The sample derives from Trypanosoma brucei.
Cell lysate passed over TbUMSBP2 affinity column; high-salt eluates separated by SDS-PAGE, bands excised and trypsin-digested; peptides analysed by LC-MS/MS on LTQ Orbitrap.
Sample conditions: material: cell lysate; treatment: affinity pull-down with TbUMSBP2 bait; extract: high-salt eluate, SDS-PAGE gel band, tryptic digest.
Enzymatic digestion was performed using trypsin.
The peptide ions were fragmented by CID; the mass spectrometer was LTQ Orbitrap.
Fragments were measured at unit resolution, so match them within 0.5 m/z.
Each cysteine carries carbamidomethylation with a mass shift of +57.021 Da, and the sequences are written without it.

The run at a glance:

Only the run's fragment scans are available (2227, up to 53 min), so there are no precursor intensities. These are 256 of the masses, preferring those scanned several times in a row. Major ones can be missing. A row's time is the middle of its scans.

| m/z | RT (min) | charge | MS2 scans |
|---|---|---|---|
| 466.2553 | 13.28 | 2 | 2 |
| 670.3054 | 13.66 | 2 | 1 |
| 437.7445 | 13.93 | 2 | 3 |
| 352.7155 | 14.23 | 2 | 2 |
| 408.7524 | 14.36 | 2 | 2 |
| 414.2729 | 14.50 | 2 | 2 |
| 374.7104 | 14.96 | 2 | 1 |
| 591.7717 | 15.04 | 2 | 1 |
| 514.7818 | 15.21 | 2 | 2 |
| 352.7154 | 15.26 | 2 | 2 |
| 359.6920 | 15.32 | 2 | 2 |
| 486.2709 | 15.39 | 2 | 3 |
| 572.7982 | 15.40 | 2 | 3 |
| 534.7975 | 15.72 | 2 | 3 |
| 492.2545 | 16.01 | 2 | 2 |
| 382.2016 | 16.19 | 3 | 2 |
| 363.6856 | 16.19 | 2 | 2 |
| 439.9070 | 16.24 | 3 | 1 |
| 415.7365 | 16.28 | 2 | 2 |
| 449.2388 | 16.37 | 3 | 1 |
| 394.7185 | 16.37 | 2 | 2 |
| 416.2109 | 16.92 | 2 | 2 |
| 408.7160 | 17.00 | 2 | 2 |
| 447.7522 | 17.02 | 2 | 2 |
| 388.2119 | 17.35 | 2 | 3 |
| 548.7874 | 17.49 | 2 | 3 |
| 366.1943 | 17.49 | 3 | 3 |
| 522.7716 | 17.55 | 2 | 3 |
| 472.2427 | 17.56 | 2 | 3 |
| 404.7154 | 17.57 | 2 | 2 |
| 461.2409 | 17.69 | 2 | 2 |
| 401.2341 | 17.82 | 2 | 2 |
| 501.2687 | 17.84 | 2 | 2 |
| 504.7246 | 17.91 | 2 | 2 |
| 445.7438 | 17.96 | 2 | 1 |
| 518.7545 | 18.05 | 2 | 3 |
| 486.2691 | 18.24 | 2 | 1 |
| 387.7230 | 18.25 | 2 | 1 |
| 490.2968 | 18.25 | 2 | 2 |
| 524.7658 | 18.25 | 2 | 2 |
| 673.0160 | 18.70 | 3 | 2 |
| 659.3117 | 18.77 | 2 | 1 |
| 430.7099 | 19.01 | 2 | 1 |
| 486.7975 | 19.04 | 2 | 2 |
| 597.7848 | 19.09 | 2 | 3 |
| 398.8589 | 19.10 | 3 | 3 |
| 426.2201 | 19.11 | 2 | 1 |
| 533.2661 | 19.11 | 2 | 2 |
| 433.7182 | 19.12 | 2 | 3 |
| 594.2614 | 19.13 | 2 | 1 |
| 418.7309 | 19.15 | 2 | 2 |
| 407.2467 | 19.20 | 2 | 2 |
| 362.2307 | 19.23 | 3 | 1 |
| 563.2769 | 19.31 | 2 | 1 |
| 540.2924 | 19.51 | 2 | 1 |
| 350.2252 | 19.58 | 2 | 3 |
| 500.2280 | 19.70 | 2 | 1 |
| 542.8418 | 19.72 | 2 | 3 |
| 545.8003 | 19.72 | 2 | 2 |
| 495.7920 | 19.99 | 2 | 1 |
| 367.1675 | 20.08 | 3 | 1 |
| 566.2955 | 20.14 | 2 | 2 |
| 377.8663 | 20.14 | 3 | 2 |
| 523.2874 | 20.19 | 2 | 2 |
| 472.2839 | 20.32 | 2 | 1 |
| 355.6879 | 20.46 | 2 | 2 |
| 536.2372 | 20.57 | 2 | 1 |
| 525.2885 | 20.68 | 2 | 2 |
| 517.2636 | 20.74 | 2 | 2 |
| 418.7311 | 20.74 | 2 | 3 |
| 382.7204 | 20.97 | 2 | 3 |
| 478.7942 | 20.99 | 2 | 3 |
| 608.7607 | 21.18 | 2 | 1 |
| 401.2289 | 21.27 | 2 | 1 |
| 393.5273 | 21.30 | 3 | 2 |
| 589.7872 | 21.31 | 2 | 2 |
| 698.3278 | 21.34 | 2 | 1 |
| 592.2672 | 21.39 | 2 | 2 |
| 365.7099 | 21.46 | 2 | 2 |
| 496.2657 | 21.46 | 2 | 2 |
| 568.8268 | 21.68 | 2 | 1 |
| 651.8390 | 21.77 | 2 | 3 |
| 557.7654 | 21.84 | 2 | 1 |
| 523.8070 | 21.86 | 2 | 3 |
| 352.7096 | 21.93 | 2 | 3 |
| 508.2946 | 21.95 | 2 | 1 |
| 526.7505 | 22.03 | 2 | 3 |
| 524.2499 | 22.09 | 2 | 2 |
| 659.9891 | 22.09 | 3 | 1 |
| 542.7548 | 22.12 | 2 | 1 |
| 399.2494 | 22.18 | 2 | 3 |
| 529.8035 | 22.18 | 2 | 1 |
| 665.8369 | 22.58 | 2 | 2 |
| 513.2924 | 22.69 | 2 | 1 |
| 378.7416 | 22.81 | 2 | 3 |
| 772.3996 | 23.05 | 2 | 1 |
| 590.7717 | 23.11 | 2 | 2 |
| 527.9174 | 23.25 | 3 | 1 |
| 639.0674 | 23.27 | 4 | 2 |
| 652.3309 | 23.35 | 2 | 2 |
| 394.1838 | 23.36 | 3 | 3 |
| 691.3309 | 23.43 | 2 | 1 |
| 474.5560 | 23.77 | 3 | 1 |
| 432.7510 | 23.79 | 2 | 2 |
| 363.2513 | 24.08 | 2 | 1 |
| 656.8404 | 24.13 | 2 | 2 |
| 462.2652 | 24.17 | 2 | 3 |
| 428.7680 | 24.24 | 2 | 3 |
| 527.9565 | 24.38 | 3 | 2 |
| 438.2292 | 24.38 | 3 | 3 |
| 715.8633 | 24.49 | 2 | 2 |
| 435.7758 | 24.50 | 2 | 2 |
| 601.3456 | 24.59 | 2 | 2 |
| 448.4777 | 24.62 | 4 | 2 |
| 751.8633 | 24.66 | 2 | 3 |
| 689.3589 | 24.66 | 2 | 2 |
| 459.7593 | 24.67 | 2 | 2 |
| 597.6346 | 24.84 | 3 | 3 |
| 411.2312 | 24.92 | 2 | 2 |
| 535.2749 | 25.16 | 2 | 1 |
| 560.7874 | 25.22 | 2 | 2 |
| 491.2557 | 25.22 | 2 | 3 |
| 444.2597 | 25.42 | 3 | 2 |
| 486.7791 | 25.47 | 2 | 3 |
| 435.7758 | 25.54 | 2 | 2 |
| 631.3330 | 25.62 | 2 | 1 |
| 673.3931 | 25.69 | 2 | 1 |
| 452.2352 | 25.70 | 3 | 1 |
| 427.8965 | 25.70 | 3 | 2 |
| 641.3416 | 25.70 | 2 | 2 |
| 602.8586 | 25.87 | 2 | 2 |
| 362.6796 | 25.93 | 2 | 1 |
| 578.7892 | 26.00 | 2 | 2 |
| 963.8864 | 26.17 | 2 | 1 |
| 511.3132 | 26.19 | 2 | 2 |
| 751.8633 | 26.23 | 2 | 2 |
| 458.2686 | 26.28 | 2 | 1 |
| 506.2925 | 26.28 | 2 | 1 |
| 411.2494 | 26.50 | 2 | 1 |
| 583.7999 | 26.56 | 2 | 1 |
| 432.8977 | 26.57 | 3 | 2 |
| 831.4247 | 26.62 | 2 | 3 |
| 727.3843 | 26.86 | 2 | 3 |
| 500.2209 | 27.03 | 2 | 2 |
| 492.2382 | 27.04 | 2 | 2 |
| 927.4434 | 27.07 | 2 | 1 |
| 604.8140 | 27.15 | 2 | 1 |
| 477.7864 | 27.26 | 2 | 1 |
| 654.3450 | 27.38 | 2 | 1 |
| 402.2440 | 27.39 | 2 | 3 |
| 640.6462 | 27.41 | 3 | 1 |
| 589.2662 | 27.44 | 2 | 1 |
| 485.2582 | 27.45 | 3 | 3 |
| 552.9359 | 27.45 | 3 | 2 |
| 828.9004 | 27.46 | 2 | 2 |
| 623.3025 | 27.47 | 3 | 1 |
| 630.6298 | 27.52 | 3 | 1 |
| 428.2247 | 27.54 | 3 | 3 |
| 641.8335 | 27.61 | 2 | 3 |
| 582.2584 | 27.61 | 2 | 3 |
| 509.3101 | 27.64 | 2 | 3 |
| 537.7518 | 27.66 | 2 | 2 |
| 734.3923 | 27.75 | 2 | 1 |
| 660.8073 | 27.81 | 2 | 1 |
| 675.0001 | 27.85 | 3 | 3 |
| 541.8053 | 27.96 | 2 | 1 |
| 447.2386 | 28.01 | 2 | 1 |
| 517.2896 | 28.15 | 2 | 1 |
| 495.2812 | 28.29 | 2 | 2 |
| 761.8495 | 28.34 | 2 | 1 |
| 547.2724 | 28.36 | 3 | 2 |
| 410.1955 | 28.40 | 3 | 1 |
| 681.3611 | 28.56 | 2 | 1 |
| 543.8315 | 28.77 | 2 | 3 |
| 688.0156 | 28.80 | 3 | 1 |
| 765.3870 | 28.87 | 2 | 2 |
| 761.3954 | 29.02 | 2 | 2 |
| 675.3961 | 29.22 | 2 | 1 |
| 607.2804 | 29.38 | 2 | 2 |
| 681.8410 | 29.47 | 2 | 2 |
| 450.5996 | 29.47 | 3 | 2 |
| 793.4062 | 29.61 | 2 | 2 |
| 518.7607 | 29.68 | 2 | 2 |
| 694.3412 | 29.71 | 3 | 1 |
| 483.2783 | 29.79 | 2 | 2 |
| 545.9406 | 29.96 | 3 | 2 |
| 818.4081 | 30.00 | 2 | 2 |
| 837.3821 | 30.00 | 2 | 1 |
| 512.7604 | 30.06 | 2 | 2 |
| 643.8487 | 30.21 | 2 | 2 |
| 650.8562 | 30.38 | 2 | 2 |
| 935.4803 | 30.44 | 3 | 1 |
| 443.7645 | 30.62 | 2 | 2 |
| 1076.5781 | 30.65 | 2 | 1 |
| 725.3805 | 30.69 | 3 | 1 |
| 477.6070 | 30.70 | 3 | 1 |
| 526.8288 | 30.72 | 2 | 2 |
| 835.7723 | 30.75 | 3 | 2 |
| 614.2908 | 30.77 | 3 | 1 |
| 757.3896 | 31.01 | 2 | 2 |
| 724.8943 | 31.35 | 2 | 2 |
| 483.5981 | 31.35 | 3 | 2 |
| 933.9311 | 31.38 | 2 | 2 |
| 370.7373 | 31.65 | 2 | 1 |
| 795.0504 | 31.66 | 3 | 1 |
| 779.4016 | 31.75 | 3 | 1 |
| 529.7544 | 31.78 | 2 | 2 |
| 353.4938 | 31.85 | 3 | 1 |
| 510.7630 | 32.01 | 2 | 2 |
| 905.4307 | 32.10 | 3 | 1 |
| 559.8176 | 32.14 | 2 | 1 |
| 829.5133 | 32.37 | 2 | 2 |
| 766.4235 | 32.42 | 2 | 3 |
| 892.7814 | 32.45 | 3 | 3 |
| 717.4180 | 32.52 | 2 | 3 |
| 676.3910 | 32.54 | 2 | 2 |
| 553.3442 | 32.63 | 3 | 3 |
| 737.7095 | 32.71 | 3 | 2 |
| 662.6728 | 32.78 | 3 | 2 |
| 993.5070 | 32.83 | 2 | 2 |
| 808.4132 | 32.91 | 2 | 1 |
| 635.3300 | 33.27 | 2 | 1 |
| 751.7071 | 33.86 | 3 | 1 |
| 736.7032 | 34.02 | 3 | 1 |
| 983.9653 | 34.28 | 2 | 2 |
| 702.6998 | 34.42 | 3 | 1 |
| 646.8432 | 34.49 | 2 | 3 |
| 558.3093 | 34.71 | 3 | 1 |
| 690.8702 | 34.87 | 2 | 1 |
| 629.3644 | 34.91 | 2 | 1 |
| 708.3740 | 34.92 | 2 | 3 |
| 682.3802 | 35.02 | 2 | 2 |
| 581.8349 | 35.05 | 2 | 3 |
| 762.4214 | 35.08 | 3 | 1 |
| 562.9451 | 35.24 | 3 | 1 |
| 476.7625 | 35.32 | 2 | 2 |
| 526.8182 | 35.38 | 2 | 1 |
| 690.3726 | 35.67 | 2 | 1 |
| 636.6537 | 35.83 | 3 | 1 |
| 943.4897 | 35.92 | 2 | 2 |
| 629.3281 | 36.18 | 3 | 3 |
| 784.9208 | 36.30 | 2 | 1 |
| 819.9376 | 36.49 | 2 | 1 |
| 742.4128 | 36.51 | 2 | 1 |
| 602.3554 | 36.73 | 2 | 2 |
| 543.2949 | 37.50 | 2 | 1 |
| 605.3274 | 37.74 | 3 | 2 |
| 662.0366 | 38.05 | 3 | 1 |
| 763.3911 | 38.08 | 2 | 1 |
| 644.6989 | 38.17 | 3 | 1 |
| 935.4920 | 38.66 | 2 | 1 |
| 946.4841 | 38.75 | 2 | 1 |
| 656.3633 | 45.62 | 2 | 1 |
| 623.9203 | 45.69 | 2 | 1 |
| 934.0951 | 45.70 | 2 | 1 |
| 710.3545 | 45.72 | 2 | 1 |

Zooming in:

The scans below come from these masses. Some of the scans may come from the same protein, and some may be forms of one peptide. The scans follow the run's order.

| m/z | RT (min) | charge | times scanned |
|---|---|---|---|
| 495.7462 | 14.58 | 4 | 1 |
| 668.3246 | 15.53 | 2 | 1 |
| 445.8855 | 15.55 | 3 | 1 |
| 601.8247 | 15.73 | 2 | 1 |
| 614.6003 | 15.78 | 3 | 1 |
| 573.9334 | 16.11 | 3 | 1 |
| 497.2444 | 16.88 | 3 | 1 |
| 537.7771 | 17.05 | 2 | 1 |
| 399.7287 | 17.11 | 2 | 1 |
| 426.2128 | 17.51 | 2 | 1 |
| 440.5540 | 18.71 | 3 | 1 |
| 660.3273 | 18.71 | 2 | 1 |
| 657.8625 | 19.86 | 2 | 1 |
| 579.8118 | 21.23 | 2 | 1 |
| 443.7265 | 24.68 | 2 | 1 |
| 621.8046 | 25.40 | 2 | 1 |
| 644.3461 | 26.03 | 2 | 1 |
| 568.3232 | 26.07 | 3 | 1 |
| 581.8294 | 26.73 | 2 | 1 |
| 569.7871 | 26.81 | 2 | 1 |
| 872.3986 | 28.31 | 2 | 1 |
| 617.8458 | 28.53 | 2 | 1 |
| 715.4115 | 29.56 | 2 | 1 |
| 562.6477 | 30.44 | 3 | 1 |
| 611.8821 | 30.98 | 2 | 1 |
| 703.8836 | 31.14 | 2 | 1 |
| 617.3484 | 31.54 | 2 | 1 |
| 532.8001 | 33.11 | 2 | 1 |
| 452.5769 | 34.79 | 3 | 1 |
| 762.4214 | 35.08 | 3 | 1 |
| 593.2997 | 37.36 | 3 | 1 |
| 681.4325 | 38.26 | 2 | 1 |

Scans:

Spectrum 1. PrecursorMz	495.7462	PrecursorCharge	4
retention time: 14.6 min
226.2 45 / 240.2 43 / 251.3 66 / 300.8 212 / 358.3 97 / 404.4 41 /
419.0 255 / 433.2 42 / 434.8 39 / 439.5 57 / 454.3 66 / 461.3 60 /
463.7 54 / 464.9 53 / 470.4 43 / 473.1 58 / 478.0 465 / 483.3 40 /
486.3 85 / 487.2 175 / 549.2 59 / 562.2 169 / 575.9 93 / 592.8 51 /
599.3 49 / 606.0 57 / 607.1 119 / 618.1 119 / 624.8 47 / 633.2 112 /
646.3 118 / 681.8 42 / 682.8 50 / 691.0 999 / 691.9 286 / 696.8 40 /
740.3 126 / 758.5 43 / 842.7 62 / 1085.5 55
Ion assignments:
- 251.3: y4(2+)
- 300.8: y5(2+)
- 358.3: y6(2+)
- 404.4: y3
- 483.3: y4-H2O
- 562.2: b6 or y15(3+)
- 575.9: b11(2+)
- 633.2: b12(2+)
- 681.8: b13-H2O(2+)
- 691.0: b13(2+)
- 740.3: b14(2+)
- 758.5: y13(2+)
- 842.7: y15(2+)
Putative peptide: APKPAPKDDDDDDVPKEK 99%
Protein: Elongation factor 1 gamma, putative (Tb11.01.4750, Q382L7)

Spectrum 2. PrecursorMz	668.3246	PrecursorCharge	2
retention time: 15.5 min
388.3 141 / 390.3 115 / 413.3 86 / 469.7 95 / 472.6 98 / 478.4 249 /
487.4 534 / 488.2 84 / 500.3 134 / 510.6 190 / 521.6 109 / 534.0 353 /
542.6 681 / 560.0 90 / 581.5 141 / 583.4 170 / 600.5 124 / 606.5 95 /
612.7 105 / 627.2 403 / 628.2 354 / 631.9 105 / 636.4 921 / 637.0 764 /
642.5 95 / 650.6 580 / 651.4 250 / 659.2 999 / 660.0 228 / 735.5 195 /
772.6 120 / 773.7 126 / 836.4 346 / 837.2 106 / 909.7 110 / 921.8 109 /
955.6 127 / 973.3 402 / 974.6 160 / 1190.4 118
Ion assignments:
- 388.3: y4
- 487.4: y9(2+)
- 500.3: b4
- 560.0: b10(2+)
- 583.4: b5-H2O
- 659.2: parent-H2O(2+)
- 735.5: y7
- 836.4: y8
- 955.6: y9-H2O
- 973.3: y9
Putative peptide: AYQHTAM[+15.9949]EVAAK 90%
Protein: Uncharacterized protein (Tb07.22O10.80, Q57XQ8)

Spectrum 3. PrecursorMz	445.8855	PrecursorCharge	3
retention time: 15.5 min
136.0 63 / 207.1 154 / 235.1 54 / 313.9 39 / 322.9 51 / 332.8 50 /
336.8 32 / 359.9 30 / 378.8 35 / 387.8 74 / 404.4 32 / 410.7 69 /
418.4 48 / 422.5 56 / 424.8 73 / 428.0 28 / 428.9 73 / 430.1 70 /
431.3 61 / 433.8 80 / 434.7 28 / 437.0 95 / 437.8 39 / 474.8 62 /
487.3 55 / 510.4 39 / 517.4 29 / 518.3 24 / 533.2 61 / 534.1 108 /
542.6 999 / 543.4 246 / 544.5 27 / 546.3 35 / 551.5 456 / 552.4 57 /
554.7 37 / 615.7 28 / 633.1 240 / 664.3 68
Ion assignments:
- 136.0: Y immonium
- 207.1: a2
- 235.1: b2
- 332.8: y6(2+)
- 336.8: b6(2+)
- 474.8: b8(2+)
- 487.3: y9(2+)
- 517.4: y5
- 551.5: y10(2+)
- 633.1: y11(2+)
- 664.3: y6
Putative peptide: AYQHTAM[+15.9949]EVAAK 99%
Protein: Uncharacterized protein (Tb07.22O10.80, Q57XQ8)

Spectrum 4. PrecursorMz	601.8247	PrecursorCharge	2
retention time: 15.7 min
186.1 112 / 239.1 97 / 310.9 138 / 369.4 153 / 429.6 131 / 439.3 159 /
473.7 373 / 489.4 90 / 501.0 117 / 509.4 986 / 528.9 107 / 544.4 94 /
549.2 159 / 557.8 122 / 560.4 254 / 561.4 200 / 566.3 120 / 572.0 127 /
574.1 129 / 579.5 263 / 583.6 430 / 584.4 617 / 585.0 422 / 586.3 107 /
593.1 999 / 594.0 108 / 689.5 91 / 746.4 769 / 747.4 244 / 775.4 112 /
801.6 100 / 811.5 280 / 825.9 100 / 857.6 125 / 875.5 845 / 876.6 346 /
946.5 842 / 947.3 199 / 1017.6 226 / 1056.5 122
Ion assignments:
- 186.1: b2
- 239.1: b3-H2O
- 310.9: b4-NH3
- 439.3: b5-H2O
- 473.7: y9(2+)
- 489.4: y4
- 509.4: y10(2+)
- 528.9: b11(2+)
- 560.4: y5
- 566.3: y11(2+)
- 593.1: parent-H2O(2+)
- 689.5: y6
- 746.4: y7
- 747.4: y7 M+1
- 875.5: y8
- 876.6: y8 M+1
- 946.5: y9
- 947.3: y9 M+1
- 1017.6: y10
- 1056.5: b11
Putative peptide: ANAAEGEALTKK 99%
Protein: Elongation factor 1 gamma, putative (Tb11.01.4750, Q382L7)

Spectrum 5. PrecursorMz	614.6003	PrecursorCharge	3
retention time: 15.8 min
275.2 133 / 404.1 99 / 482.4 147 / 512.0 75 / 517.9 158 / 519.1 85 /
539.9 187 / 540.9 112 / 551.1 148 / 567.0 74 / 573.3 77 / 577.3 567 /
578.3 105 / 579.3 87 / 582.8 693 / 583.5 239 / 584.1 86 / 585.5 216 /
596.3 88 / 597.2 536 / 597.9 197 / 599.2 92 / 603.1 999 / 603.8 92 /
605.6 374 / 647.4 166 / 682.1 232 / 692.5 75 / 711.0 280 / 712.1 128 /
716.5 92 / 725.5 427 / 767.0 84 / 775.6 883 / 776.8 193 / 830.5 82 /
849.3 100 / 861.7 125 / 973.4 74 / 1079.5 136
Ion assignments:
- 275.2: y2
- 404.1: y3
- 482.4: b8-H2O(2+)
- 517.9: y13(3+)
- 539.9: b9-H2O(2+)
- 567.0: y9(2+)
- 577.3: b5-H2O
- 647.4: y5
- 682.1: y11(2+)
- 692.5: b6-H2O
- 711.0: b12-H2O(2+)
- 716.5: y12-H2O(2+)
- 725.5: y12(2+)
- 767.0: y13-H2O(2+)
- 775.6: b13-H2O(2+) or y13(2+)
- 861.7: y7
Putative peptide: QYTSDDRDDVQDEQK 99%
Protein: Uncharacterized protein (Tb07.22O10.80, Q57XQ8)

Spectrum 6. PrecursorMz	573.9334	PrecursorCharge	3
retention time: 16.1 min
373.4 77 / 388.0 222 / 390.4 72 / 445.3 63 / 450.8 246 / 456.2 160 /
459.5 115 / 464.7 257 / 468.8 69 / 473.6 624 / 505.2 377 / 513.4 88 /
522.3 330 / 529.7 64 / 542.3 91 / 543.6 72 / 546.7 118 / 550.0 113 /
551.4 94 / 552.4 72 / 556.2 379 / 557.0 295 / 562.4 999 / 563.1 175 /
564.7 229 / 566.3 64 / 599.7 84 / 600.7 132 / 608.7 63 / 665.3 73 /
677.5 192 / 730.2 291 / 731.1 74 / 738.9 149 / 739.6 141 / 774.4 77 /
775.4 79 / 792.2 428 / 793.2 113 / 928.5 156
Ion assignments:
- 388.0: y7-H2O(2+)
- 390.4: y3
- 464.7: b8(2+)
- 505.2: y4
- 513.4: b9-H2O(2+)
- 522.3: b9(2+)
- 608.7: b11(2+)
- 677.5: y6
- 738.9: y13(2+)
- 774.4: y7-H2O
- 775.4: y7-NH3
- 792.2: y7
- 793.2: y7 M+1
- 928.5: b8
Putative peptide: NEEKVDNVDTADNTR 99%
Protein: NTF2 domain-containing protein (Tb10.70.5500, Q38C20)

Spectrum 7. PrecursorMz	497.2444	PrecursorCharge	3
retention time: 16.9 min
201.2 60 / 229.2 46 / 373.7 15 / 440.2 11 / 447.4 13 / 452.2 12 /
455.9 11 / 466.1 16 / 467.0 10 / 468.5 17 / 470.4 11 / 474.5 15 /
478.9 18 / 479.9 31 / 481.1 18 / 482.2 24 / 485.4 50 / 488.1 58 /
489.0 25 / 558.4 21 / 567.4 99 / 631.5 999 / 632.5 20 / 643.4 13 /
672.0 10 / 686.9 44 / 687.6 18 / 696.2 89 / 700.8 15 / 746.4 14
Ion assignments:
- 201.2: a2
- 229.2: b2
- 567.4: y10(2+)
- 631.5: y12(2+)
- 686.9: y13-H2O(2+)
- 696.2: y13(2+)
Putative peptide: VEGAESVDAEKAER 90%
Protein: Uncharacterized protein (Tb07.22O10.80, Q57XQ8)

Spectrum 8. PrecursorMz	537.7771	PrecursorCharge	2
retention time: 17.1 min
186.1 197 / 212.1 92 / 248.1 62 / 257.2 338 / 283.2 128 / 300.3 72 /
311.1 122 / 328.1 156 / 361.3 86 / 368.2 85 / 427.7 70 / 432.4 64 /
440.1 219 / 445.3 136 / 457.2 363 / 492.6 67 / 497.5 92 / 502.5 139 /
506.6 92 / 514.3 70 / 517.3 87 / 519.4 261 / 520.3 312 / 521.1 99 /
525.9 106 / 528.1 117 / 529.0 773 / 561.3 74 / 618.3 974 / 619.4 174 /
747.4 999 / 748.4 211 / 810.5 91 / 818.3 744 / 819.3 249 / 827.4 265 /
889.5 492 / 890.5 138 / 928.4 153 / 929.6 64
Against scan 4, the neutral mass is about 128.10 Da lighter. The peaks in common include scan 4's b2. Moved by the same mass: that scan's b11 to 928.4 (b10 here), y4 to 361.3 (y3 here), y5 to 432.4 (y4 here), y6 to 561.3 (y5 here), y7 to 618.3 (y6 here).
Ion assignments:
- 186.1: b2
- 248.1: y2
- 257.2: b3
- 300.3: a4
- 311.1: b4-NH3
- 328.1: b4
- 361.3: y3
- 432.4: y4
- 440.1: b5-NH3
- 445.3: y9(2+)
- 457.2: b5
- 502.5: y10(2+)
- 514.3: b6
- 529.0: parent-H2O(2+)
- 561.3: y5
- 618.3: y6
- 619.4: y6 M+1
- 747.4: y7
- 748.4: y7 M+1
- 818.3: y8
- 819.3: y8 M+1
- 827.4: b9
- 889.5: y9
- 890.5: y9 M+1
- 928.4: b10
Putative peptide: ANAAEGEALTK 99%
Protein: Elongation factor 1 gamma, putative (Tb11.01.4750, Q382L7)

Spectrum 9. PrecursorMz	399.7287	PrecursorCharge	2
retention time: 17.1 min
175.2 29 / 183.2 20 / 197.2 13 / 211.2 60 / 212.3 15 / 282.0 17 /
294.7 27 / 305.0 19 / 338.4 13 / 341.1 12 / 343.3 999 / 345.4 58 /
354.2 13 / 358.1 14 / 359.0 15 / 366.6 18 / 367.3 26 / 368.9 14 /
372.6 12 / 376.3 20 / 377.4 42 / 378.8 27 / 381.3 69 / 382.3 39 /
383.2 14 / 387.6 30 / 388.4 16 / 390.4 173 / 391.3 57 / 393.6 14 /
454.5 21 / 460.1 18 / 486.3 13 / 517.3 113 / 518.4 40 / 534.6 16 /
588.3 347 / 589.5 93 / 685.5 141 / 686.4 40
Ion assignments:
- 175.2: y1
- 183.2: a2
- 211.2: b2
- 294.7: y6(2+)
- 343.3: y7(2+)
- 345.4: y3
- 517.3: y5
- 518.4: y5 M+1
- 588.3: y6
- 589.5: y6 M+1
- 685.5: y7
- 686.4: y7 M+1
Putative peptide: LPAGDAVR 99%
Protein: Uncharacterized protein (Tb07.22O10.80, Q57XQ8)

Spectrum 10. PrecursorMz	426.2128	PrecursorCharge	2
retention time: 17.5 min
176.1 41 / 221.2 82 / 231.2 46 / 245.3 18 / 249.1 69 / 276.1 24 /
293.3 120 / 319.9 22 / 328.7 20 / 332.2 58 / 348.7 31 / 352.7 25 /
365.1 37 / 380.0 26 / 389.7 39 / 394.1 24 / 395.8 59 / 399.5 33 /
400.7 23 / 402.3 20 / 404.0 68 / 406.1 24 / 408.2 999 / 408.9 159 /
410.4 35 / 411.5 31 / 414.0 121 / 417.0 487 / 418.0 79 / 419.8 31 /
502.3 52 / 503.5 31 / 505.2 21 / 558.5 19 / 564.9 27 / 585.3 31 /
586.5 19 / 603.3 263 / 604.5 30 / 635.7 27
Ion assignments:
- 221.2: a2
- 231.2: b2-H2O
- 249.1: b2
- 276.1: y2
- 293.3: y5-H2O(2+)
- 332.2: b3-H2O
- 417.0: parent-H2O(2+)
- 502.3: y4
- 585.3: y5-H2O
- 603.3: y5
- 604.5: y5 M+1
Putative peptide: FTTPEEK 80%
Protein: Putative rRNA methyltransferase (30M24.305, Q586Q7), if the peptide is right

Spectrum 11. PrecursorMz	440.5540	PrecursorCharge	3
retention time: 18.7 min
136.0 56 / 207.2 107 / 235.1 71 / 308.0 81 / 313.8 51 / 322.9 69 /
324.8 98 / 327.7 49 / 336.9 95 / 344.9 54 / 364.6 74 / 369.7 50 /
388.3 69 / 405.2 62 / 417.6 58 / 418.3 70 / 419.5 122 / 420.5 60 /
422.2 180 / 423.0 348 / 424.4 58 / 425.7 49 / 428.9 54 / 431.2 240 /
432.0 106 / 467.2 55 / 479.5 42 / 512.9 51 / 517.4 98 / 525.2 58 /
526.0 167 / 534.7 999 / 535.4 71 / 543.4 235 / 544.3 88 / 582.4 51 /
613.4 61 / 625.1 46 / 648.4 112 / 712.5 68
Against scan 3, this peptide measures about 15.99 Da lighter. The peaks in common include scan 3's b2, b6(2+) and y5. Moved by the same mass, divided by the ion's charge: scan 3's y6 to 648.4, y6(2+) to 324.8, y9(2+) to 479.5, y11(2+) to 625.1.
Ion assignments:
- 136.0: Y immonium
- 207.2: a2
- 235.1: b2
- 324.8: y6(2+)
- 336.9: b6(2+)
- 388.3: y4
- 479.5: y9(2+)
- 517.4: y5
- 625.1: y11(2+)
- 648.4: y6
Putative peptide: AYQHTAMEVAAK 98%
Protein: Uncharacterized protein (Tb07.22O10.80, Q57XQ8)

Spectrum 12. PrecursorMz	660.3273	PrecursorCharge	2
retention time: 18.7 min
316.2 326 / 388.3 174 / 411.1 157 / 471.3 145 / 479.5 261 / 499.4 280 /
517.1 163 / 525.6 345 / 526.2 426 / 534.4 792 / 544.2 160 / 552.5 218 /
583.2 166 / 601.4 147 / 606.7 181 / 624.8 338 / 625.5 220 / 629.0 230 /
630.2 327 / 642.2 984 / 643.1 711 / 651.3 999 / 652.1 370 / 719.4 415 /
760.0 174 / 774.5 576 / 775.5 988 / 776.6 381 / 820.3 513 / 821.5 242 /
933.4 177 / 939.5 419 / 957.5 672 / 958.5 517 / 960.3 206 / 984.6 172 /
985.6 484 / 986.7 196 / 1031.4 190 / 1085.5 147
Same neutral mass as scan 11, at another charge and at about the same time. Recurring here: scan 11's y4, y5, y9(2+) and y11(2+).
Ion assignments:
- 388.3: y4
- 411.1: y8(2+)
- 479.5: y9(2+)
- 499.4: y5-H2O
- 517.1: y5
- 583.2: b5-H2O
- 601.4: b5
- 624.8: y11(2+)
- 651.3: parent-H2O(2+)
- 719.4: y7
- 820.3: y8
- 821.5: y8 M+1
- 957.5: y9
- 958.5: y9 M+1
- 1031.4: b9
- 1085.5: y10
Putative peptide: AYQHTAMEVAAK 99%
Protein: Uncharacterized protein (Tb07.22O10.80, Q57XQ8)

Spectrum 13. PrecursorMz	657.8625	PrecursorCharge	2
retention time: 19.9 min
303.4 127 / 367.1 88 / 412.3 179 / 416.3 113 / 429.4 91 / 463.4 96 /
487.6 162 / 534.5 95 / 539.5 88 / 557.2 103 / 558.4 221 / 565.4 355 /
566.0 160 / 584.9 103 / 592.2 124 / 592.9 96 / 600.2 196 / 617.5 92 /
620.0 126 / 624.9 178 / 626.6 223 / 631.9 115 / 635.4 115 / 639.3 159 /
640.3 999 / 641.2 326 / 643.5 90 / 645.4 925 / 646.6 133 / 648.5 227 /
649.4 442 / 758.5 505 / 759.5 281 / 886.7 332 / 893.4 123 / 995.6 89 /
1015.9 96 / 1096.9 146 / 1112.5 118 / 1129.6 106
Ion assignments:
- 303.4: y2
- 412.3: b4-NH3
- 416.3: y3
- 429.4: b4
- 487.6: y4
- 539.5: b5-H2O
- 557.2: b5
- 558.4: y5
- 565.4: y10(2+)
- 645.4: y6
- 646.6: y6 M+1
- 758.5: y7
- 759.5: y7 M+1
- 886.7: y8
- 995.6: b10-NH3
- 1015.9: y9
- 1129.6: y10
Putative peptide: GQNEQISAAIKR 99%
Protein: NTF2 domain-containing protein (Tb10.70.5500, Q38C20)

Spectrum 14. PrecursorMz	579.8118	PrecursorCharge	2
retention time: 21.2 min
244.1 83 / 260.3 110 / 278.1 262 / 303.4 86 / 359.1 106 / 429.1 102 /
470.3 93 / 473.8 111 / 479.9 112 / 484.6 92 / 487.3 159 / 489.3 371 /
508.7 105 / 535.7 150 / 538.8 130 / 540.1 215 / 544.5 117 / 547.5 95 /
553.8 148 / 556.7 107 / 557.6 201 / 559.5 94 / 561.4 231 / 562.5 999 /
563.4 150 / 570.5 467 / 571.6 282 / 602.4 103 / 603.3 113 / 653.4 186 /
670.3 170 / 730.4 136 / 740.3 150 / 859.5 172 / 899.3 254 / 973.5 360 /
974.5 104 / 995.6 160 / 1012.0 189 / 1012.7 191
Against scan 13, the neutral mass is about 156.10 Da lighter. The peaks in common include that scan's b4. Shifted by that mass: scan 13's y3 to 260.3 (y2 here), y6 to 489.3 (y5 here), y7 to 602.4 (y6 here), y8 to 730.4 (y7 here), y9 to 859.5 (y8 here).
Ion assignments:
- 260.3: y2
- 429.1: b4
- 487.3: y9(2+)
- 489.3: y5
- 540.1: b5-NH3
- 570.5: parent-H2O(2+)
- 602.4: y6
- 670.3: b6
- 730.4: y7
- 740.3: b7-NH3
- 859.5: y8
- 899.3: b9
- 973.5: y9
- 974.5: y9 M+1
- 1012.7: b10
Putative peptide: GQNEQISAAIK 99%
Protein: NTF2 domain-containing protein (Tb10.70.5500, Q38C20)

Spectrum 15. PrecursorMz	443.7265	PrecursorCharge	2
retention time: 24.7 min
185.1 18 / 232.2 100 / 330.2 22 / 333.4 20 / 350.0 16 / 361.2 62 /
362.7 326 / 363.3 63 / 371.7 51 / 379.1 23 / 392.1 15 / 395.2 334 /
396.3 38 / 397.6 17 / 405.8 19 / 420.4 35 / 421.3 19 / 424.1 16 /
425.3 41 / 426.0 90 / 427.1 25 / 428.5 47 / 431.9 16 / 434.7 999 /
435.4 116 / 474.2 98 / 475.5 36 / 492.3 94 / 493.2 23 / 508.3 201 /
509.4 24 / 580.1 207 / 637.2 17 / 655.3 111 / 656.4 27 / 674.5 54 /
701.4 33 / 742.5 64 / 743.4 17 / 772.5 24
Ion assignments:
- 232.2: y2 or b3
- 361.2: b4-H2O
- 362.7: y6-H2O(2+)
- 371.7: y6(2+)
- 379.1: b4
- 395.2: y3
- 396.3: y3 M+1
- 434.7: parent-H2O(2+)
- 474.2: b5-H2O
- 492.3: b5
- 493.2: b5 M+1
- 508.3: y4
- 509.4: y4 M+1
- 655.3: b6 or y5
- 742.5: y6
- 743.4: y6 M+1
Putative peptide: SGSFLYGR 99%
Protein: Elongation factor 1 gamma, putative (Tb11.01.4750, Q382L7)

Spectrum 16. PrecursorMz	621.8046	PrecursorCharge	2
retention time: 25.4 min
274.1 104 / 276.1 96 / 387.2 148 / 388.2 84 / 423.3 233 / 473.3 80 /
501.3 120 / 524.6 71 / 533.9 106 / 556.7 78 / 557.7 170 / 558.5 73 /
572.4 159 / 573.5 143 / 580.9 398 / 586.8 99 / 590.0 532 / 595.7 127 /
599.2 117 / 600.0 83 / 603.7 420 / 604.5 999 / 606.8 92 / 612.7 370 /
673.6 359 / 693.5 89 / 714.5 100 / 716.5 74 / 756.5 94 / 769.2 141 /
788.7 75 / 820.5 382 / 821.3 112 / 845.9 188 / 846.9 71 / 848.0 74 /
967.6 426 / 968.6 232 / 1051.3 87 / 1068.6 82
Ion assignments:
- 274.1: y2
- 276.1: b2
- 387.2: y3
- 423.3: b3
- 501.3: y4
- 572.4: y5
- 612.7: parent-H2O(2+)
- 673.6: y6
- 820.5: y7
- 821.3: y7 M+1
- 967.6: y8
- 968.6: y8 M+1
- 1068.6: b9
Putative peptide: M[+15.9949]QFM[+15.9949]TANLVR 99%
Protein: Elongation factor 1 gamma, putative (Tb11.01.4750, Q382L7)

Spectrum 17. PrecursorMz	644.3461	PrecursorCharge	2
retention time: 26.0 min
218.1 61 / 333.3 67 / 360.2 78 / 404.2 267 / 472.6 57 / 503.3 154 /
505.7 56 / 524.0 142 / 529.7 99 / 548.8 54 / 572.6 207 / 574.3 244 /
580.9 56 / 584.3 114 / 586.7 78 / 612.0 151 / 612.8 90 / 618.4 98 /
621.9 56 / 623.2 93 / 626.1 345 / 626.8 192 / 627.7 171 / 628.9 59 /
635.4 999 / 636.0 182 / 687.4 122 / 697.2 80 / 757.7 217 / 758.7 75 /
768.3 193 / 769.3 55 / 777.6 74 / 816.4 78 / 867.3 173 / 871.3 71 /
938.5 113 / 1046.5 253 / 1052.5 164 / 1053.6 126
Ion assignments:
- 218.1: y2
- 333.3: y3
- 404.2: y4
- 503.3: y5
- 524.0: y10(2+)
- 574.3: y6
- 584.3: b5-NH3
- 635.4: parent-H2O(2+)
- 687.4: y7
- 697.2: b6-NH3
- 768.3: b7-NH3
- 769.3: b7-NH3 M+1
- 816.4: y8
- 867.3: b8-NH3
- 938.5: b9-NH3
- 1046.5: y10
- 1052.5: b10-H2O
- 1053.6: b10-H2O M+1
Putative peptide: QITEELAVADAK 99%
Protein: Nucleolar RNA binding protein, putative (Tb09.160.3820, Q38F23)

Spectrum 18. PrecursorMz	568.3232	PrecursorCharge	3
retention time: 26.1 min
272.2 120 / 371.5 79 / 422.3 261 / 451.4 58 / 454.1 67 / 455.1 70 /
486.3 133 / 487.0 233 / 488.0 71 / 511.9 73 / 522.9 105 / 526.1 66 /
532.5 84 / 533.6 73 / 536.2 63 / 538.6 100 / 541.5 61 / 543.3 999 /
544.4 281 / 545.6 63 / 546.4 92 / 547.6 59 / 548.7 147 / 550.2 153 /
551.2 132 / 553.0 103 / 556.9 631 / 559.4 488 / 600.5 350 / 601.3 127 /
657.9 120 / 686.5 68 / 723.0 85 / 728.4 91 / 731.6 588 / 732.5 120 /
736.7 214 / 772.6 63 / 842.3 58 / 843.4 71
Ion assignments:
- 272.2: y5(2+)
- 486.3: b4-H2O
- 487.0: y9(2+)
- 543.3: y5
- 544.4: y5 M+1
- 600.5: y11(2+)
- 657.9: y12(2+)
- 731.6: y13(2+)
- 772.6: y7
Putative peptide: QLFDKVEATKPLASR 99%
Protein: Putative rRNA methyltransferase (30M24.305, Q586Q7)

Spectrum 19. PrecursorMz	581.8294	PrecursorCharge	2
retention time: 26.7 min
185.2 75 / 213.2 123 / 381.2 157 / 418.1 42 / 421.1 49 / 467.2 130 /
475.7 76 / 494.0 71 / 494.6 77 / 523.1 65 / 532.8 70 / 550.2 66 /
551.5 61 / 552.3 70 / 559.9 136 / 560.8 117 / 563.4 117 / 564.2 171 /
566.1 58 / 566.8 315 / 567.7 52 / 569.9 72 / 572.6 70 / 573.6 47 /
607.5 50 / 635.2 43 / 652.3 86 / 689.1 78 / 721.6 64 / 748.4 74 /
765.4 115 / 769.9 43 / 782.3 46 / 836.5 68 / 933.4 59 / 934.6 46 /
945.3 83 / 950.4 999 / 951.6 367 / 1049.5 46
Ion assignments:
- 185.2: a2
- 213.2: b2
- 381.2: y3
- 475.7: y8(2+)
- 607.5: y5
- 652.3: b6-NH3
- 721.6: y6
- 765.4: b7-NH3
- 782.3: b7
- 836.5: y7
- 933.4: y8-NH3
- 945.3: b8
- 950.4: y8
- 1049.5: y9
Putative peptide: IVNDNILYAK 99%
Protein: Nucleolar RNA binding protein, putative (Tb09.160.3820, Q38F23)

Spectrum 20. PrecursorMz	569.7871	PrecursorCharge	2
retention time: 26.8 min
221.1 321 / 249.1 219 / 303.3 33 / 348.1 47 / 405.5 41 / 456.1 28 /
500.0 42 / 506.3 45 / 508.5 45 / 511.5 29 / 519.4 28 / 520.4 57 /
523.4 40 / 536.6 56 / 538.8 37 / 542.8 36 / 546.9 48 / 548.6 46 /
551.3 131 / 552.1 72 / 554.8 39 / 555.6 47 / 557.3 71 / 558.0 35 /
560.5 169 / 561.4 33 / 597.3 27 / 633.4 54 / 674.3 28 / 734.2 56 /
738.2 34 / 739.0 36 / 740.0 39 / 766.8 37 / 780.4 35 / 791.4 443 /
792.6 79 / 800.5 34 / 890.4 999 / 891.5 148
Ion assignments:
- 221.1: a2
- 249.1: b2
- 348.1: b3
- 506.3: y4
- 520.4: b5
- 560.5: parent-H2O(2+)
- 633.4: b6
- 791.4: y7
- 792.6: y7 M+1
- 890.4: y8
- 891.5: y8 M+1
Putative peptide: TFVGDITEEK 99%
Protein: Putative rRNA methyltransferase (30M24.305, Q586Q7)

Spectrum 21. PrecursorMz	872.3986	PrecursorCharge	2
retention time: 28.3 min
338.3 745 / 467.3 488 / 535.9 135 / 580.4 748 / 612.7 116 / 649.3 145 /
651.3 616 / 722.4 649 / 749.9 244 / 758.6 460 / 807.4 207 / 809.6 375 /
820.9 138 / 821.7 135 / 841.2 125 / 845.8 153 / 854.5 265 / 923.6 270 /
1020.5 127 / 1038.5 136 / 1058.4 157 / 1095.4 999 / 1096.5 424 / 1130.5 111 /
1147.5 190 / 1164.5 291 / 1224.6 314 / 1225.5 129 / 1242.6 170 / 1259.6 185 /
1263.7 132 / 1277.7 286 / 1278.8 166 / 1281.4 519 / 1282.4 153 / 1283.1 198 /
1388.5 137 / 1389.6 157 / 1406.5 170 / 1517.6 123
Ion assignments:
- 338.3: y2
- 467.3: y3
- 580.4: y4
- 612.7: y11(2+)
- 649.3: b6
- 651.3: y5
- 722.4: y6
- 758.6: y14(2+)
- 809.6: y7
- 923.6: y8
- 1020.5: y9-H2O
- 1038.5: y9
- 1095.4: y10
- 1096.5: y10 M+1
- 1147.5: b12-NH3
- 1164.5: b12
- 1224.6: y11
- 1225.5: y11 M+1
- 1259.6: b13-H2O
- 1263.7: y12-H2O
- 1277.7: b13
- 1278.8: b13 M+1
- 1281.4: y12
- 1282.4: y12 M+1
- 1389.6: b14-NH3
- 1406.5: b14
Putative peptide: IDSFGEGDNSAALEYR 99%
Protein: Nucleolar RNA binding protein, putative (Tb09.160.3820, Q38F23)

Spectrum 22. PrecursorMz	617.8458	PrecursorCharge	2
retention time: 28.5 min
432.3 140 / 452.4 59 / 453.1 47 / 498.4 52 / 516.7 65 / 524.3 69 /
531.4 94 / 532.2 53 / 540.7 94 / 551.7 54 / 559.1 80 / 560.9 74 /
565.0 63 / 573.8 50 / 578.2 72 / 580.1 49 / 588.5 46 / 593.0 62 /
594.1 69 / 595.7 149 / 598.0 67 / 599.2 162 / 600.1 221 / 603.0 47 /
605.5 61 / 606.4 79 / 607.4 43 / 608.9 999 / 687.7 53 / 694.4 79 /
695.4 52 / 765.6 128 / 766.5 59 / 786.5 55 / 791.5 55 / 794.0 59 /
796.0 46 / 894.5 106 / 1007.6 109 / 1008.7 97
Ion assignments:
- 432.3: y4
- 452.4: b4-H2O
- 524.3: b5-NH3
- 531.4: y5
- 608.9: parent-H2O(2+)
- 694.4: y6
- 765.6: y7
- 766.5: y7 M+1
- 786.5: b7-NH3
- 894.5: y8
- 1007.6: y9
Putative peptide: QVLEAYVGTVR 99%
Protein: TatD related deoxyribonuclease, putative (Tb11.55.0020, Q386Z4)

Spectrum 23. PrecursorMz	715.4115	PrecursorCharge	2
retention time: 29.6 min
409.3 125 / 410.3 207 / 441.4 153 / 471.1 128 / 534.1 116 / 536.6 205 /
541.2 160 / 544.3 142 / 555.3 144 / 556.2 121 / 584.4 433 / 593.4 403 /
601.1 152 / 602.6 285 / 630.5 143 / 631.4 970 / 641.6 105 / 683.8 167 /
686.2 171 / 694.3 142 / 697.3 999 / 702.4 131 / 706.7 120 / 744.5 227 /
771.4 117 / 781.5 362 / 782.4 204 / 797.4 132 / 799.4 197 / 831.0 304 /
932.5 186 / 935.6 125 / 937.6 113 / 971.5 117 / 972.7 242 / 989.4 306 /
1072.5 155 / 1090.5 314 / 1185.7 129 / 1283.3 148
Ion assignments:
- 441.4: b4
- 534.1: y4
- 602.6: y11(2+)
- 631.4: y5
- 686.2: b7
- 744.5: y6
- 781.5: b8-H2O
- 782.4: b8-H2O M+1
- 799.4: b8
- 932.5: y8
- 971.5: y9-H2O
- 989.4: y9
- 1072.5: y10-H2O
- 1090.5: y10
- 1185.7: y11-H2O
Putative peptide: IIITGTSLPQCVK 99%
Protein: TatD related deoxyribonuclease, putative (Tb11.55.0020, Q386Z4)

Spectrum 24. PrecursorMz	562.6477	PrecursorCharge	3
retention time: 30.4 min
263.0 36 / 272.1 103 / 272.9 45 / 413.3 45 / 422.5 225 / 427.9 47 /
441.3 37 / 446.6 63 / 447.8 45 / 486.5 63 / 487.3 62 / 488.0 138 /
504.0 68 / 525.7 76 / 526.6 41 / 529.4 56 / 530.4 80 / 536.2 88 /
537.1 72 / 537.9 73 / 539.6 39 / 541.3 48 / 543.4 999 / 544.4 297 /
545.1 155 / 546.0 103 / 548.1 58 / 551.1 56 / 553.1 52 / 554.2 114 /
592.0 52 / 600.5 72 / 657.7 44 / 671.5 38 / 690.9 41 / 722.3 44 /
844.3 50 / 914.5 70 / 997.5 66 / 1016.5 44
Relative to scan 18, the neutral mass is about 17.03 Da lighter. The peaks in common include that scan's y5, y5(2+) and y11(2+).
Ion assignments:
- 272.1: y5(2+)
- 422.5: y8(2+) or b7(2+)
- 488.0: y13(3+)
- 536.2: y10(2+)
- 543.4: y5
- 544.4: y5 M+1
- 600.5: y11(2+)
- 671.5: y6
- 914.5: b8
Putative peptide: [-17.0265]-QLFDKVEATKPLASR 99%
Protein: Putative rRNA methyltransferase (30M24.305, Q586Q7)

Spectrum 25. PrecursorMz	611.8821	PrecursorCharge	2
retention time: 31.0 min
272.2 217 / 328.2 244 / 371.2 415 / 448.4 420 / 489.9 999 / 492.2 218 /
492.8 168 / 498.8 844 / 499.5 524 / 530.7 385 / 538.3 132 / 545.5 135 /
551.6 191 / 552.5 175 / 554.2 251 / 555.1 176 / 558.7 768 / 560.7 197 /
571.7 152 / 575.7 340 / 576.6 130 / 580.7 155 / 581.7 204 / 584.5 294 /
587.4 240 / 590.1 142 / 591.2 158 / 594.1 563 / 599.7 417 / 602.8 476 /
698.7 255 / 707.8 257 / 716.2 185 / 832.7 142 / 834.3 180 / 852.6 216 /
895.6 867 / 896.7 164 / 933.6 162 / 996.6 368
Ion assignments:
- 272.2: y2
- 328.2: b3
- 371.2: y3
- 448.4: y9(2+)
- 498.8: y10(2+)
- 602.8: parent-H2O(2+)
- 852.6: b9
- 895.6: y9
- 896.7: y9 M+1
- 933.6: b10-H2O
- 996.6: y10
Putative peptide: ILTPSGALVVPR 90%
Protein: Putative rRNA methyltransferase (30M24.305, Q586Q7)

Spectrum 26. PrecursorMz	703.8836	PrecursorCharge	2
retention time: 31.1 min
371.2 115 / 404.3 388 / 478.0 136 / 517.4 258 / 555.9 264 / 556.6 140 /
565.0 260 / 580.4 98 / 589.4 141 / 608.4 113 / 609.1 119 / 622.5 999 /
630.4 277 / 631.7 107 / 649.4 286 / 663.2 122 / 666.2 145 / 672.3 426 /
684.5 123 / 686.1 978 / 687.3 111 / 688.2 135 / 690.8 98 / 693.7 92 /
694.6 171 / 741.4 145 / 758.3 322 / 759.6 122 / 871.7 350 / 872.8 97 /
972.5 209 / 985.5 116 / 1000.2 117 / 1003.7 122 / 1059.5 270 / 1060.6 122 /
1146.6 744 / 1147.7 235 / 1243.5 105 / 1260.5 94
Ion assignments:
- 404.3: y4
- 517.4: y5
- 622.5: y12(2+)
- 630.4: y6
- 649.4: b6
- 758.3: y7
- 871.7: y8
- 872.8: y8 M+1
- 972.5: y9
- 985.5: b9-H2O
- 1003.7: b9
- 1059.5: y10
- 1146.6: y11
- 1147.7: y11 M+1
- 1243.5: y12 or b12-NH3
Putative peptide: YPSSTLQILGAEK 99%
Protein: Nucleolar RNA binding protein, putative (Tb09.160.3820, Q38F23)

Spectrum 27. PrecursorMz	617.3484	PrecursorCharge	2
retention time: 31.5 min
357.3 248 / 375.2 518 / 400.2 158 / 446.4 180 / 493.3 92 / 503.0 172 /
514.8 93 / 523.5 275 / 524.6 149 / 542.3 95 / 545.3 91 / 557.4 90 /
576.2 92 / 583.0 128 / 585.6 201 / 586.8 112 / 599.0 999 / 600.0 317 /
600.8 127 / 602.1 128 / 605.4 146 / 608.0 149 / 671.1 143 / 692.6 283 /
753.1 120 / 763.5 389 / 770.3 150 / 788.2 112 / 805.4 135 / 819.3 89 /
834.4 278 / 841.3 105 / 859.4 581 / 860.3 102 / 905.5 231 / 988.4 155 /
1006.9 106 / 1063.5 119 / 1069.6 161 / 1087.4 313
Ion assignments:
- 375.2: y3
- 400.2: b5
- 446.4: y4
- 542.3: b7
- 545.3: y5
- 763.5: y7
- 770.3: b9-H2O
- 834.4: y8
- 859.4: b10
- 860.3: b10 M+1
- 905.5: y9
- 988.4: b11
- 1063.5: y11
- 1069.6: b12-H2O
- 1087.4: b12
Putative peptide: VASAAAAFVAEVK 99%
Protein: Uncharacterized protein (Tb07.22O10.80, Q57XQ8)

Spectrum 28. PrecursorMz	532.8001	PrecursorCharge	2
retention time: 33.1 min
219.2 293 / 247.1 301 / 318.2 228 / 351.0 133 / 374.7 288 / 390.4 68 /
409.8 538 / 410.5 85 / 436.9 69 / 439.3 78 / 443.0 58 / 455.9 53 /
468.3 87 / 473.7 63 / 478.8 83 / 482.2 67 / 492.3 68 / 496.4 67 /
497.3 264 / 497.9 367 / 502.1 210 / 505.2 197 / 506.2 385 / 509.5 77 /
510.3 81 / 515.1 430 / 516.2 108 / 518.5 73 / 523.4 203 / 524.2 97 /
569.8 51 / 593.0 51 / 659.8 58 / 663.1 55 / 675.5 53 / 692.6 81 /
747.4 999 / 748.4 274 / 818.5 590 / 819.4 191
Ion assignments:
- 219.2: a2
- 247.1: b2
- 318.2: b3
- 390.4: y3
- 409.8: y7(2+)
- 675.5: b6
- 747.4: y6
- 748.4: y6 M+1
- 818.5: y7
- 819.4: y7 M+1
Putative peptide: FVAPFLQSR 90%
Protein: Probable eukaryotic initiation factor 4A (Tb11.12.0011, Q384F2)

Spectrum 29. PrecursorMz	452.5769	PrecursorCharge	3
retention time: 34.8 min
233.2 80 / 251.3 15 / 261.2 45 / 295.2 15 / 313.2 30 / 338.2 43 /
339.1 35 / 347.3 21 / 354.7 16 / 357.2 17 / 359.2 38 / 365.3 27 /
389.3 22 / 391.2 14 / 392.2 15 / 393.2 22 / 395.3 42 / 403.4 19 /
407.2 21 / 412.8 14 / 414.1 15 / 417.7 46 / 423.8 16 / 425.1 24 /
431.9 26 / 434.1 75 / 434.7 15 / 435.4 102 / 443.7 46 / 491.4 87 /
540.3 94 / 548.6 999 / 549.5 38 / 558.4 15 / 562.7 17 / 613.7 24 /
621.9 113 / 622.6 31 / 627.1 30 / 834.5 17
Ion assignments:
- 233.2: a2
- 261.2: b2
- 347.3: a3
- 417.7: y7(2+)
- 435.4: b7(2+)
- 491.4: y8(2+)
- 540.3: y5-H2O or y9-NH3(2+)
- 548.6: y9(2+)
- 558.4: y5
- 621.9: y10(2+)
- 834.5: y7
Putative peptide: LFNFFEASKPR 90%
Protein: Uncharacterized protein (Tb07.22O10.80, Q57XQ8)

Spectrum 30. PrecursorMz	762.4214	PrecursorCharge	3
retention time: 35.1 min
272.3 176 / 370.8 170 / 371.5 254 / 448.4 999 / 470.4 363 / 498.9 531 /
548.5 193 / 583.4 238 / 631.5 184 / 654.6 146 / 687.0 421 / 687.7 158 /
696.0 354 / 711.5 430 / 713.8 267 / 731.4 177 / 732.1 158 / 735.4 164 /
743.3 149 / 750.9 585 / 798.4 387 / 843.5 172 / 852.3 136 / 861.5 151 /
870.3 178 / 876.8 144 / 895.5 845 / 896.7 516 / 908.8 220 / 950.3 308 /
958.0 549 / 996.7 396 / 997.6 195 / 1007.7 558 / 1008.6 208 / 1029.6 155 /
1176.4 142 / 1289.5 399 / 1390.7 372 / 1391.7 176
Relative to scan 25, the neutral mass is about 1062.49 Da heavier. The peaks in common include scan 25's y2, y3, y9, y9(2+), y10 and y10(2+). Moved by the same mass: scan 25's b3 to 1390.7 (b12 here).
Ion assignments:
- 272.3: y2
- 371.5: y3
- 448.4: y9(2+)
- 470.4: y4
- 498.9: y10(2+)
- 548.5: b5
- 583.4: y5
- 654.6: y6
- 687.0: b12-H2O(2+)
- 696.0: b12(2+)
- 711.5: y7
- 735.4: b13-H2O(2+)
- 798.4: y8
- 852.3: b16(2+)
- 895.5: y9
- 896.7: y9 M+1
- 908.8: b17(2+)
- 958.0: b18(2+)
- 996.7: y10
- 997.6: y10 M+1
- 1007.7: b19(2+)
- 1176.4: b10
- 1289.5: b11
- 1390.7: b12
- 1391.7: b12 M+1
Putative peptide: VFSDVEEEKILTPSGALVVPR 99%
Protein: Putative rRNA methyltransferase (30M24.305, Q586Q7)

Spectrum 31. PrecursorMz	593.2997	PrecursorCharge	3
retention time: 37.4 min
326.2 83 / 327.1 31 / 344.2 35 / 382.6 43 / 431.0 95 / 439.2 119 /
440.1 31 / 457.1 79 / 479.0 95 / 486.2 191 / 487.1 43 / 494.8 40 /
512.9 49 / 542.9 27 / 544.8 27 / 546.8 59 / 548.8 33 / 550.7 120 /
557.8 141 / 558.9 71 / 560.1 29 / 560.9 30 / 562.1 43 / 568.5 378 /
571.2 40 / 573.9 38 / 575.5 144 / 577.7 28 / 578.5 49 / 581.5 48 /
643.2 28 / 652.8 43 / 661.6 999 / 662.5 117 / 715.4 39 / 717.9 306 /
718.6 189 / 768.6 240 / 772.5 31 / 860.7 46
Ion assignments:
- 326.2: b3-H2O
- 344.2: b3
- 431.0: y7(2+)
- 439.2: b4-H2O
- 440.1: b4-H2O M+1
- 479.0: y11(3+)
- 494.8: y8(2+)
- 568.5: y9(2+)
- 643.2: b5
- 661.6: y10(2+)
- 717.9: y11(2+)
- 768.6: y12(2+)
Putative peptide: [+42.0106]-SLTLWFQPHHENAR 99%
Protein: Elongation factor 1 gamma, putative (Tb11.01.4750, Q382L7)

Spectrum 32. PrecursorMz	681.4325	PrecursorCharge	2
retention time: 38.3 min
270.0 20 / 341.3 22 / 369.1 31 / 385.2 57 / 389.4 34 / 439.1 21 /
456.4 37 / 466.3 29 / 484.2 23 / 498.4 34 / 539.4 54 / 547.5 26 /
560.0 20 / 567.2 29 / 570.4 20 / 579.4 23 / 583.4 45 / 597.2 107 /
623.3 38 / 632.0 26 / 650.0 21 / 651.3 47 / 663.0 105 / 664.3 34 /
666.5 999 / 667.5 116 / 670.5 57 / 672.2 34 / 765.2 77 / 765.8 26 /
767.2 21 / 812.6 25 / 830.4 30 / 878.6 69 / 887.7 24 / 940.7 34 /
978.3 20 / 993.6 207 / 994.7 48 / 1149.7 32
Ion assignments:
- 341.3: a4
- 369.1: b4
- 385.2: y3
- 466.3: b5-H2O
- 484.2: b5
- 579.4: b6-H2O
- 597.2: b6
- 666.5: y6
- 667.5: y6 M+1
- 993.6: y9
- 994.7: y9 M+1
- 1149.7: y11
Putative peptide: IVGVDLVPIAPIR 99%
Protein: Putative rRNA methyltransferase (30M24.305, Q586Q7)

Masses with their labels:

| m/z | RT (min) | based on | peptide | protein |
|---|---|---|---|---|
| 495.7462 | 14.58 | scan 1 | APKPAPKDDDDDDVPKEK | Elongation factor 1 gamma, putative (Q382L7) |
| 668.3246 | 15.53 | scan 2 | AYQHTAM[+15.9949]EVAAK | Tb07.22O10.80 |
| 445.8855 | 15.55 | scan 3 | AYQHTAM[+15.9949]EVAAK | Tb07.22O10.80 |
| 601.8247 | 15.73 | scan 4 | ANAAEGEALTKK | Elongation factor 1 gamma, putative (Q382L7) |
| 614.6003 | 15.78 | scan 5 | QYTSDDRDDVQDEQK | Tb07.22O10.80 |
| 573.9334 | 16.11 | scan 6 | NEEKVDNVDTADNTR | NTF2 domain-containing protein (Q38C20) |
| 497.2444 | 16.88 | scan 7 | VEGAESVDAEKAER | Tb07.22O10.80 |
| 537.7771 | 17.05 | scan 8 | ANAAEGEALTK | Elongation factor 1 gamma, putative (Q382L7) |
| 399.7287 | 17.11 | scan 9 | LPAGDAVR | Tb07.22O10.80 |
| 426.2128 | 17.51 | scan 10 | FTTPEEK (uncertain) | 30M24.305, if the peptide is right |
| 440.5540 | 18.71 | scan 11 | AYQHTAMEVAAK | Tb07.22O10.80 |
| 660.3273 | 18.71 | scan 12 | AYQHTAMEVAAK | Tb07.22O10.80 |
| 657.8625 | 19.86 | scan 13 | GQNEQISAAIKR | NTF2 domain-containing protein (Q38C20) |
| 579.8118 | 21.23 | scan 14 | GQNEQISAAIK | NTF2 domain-containing protein (Q38C20) |
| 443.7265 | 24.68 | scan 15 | SGSFLYGR | Elongation factor 1 gamma, putative (Q382L7) |
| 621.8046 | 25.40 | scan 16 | M[+15.9949]QFM[+15.9949]TANLVR | Elongation factor 1 gamma, putative (Q382L7) |
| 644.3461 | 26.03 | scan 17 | QITEELAVADAK | Nucleolar RNA binding protein, putative (Q38F23) |
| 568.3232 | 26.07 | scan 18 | QLFDKVEATKPLASR | 30M24.305 |
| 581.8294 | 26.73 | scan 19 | IVNDNILYAK | Nucleolar RNA binding protein, putative (Q38F23) |
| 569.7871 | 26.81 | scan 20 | TFVGDITEEK | 30M24.305 |
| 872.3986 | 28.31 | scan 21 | IDSFGEGDNSAALEYR | Nucleolar RNA binding protein, putative (Q38F23) |
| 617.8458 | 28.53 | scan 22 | QVLEAYVGTVR | TatD related deoxyribonuclease, putative (Q386Z4) |
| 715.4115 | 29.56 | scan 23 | IIITGTSLPQCVK | TatD related deoxyribonuclease, putative (Q386Z4) |
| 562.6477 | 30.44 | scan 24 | [-17.0265]-QLFDKVEATKPLASR | 30M24.305 |
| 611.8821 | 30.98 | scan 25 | ILTPSGALVVPR | 30M24.305 |
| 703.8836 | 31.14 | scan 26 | YPSSTLQILGAEK | Nucleolar RNA binding protein, putative (Q38F23) |
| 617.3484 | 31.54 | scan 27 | VASAAAAFVAEVK | Tb07.22O10.80 |
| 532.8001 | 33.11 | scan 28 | FVAPFLQSR | Probable eukaryotic initiation factor 4A (Q384F2) |
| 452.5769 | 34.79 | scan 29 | LFNFFEASKPR | Tb07.22O10.80 |
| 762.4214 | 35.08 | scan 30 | VFSDVEEEKILTPSGALVVPR | 30M24.305 |
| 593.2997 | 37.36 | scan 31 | [+42.0106]-SLTLWFQPHHENAR | Elongation factor 1 gamma, putative (Q382L7) |
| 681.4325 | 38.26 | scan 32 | IVGVDLVPIAPIR | 30M24.305 |

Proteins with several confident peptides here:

- Scans 1, 4, 8, 15, 16 and 31: 6 peptides of Elongation factor 1 gamma, putative (Tb11.01.4750, Q382L7). These scans cover residues 130-143, 210-217, 300-311, 357-374 and 434-443 of its 532 residues.
- Scans 2, 3, 5, 7, 9, 11, 12, 27 and 29: 6 peptides of Uncharacterized protein (Tb07.22O10.80, Q57XQ8). These scans cover residues 40-53, 92-99, 145-156, 215-225 and 311-338 of its 341 residues.
- Scans 6, 13 and 14: 3 peptides of NTF2 domain-containing protein (Tb10.70.5500, Q38C20). These scans cover residues 348-362 and 527-538 of its 588 residues.
- Scans 17, 19, 21 and 26: 4 peptides of Nucleolar RNA binding protein, putative (Tb09.160.3820, Q38F23). These scans cover residues 138-149, 253-262, 367-379 and 428-443 of its 501 residues.
- Scans 18, 20, 24, 25, 30 and 32: 5 peptides of Putative rRNA methyltransferase (30M24.305, Q586Q7). These scans cover residues 73-85, 89-98, 174-188 and 217-237 of its 905 residues. Scan 10 may belong here too.
- Scans 22 and 23: 2 peptides of TatD related deoxyribonuclease, putative (Tb11.55.0020, Q386Z4). These scans cover residues 81-93 and 341-351 of its 384 residues.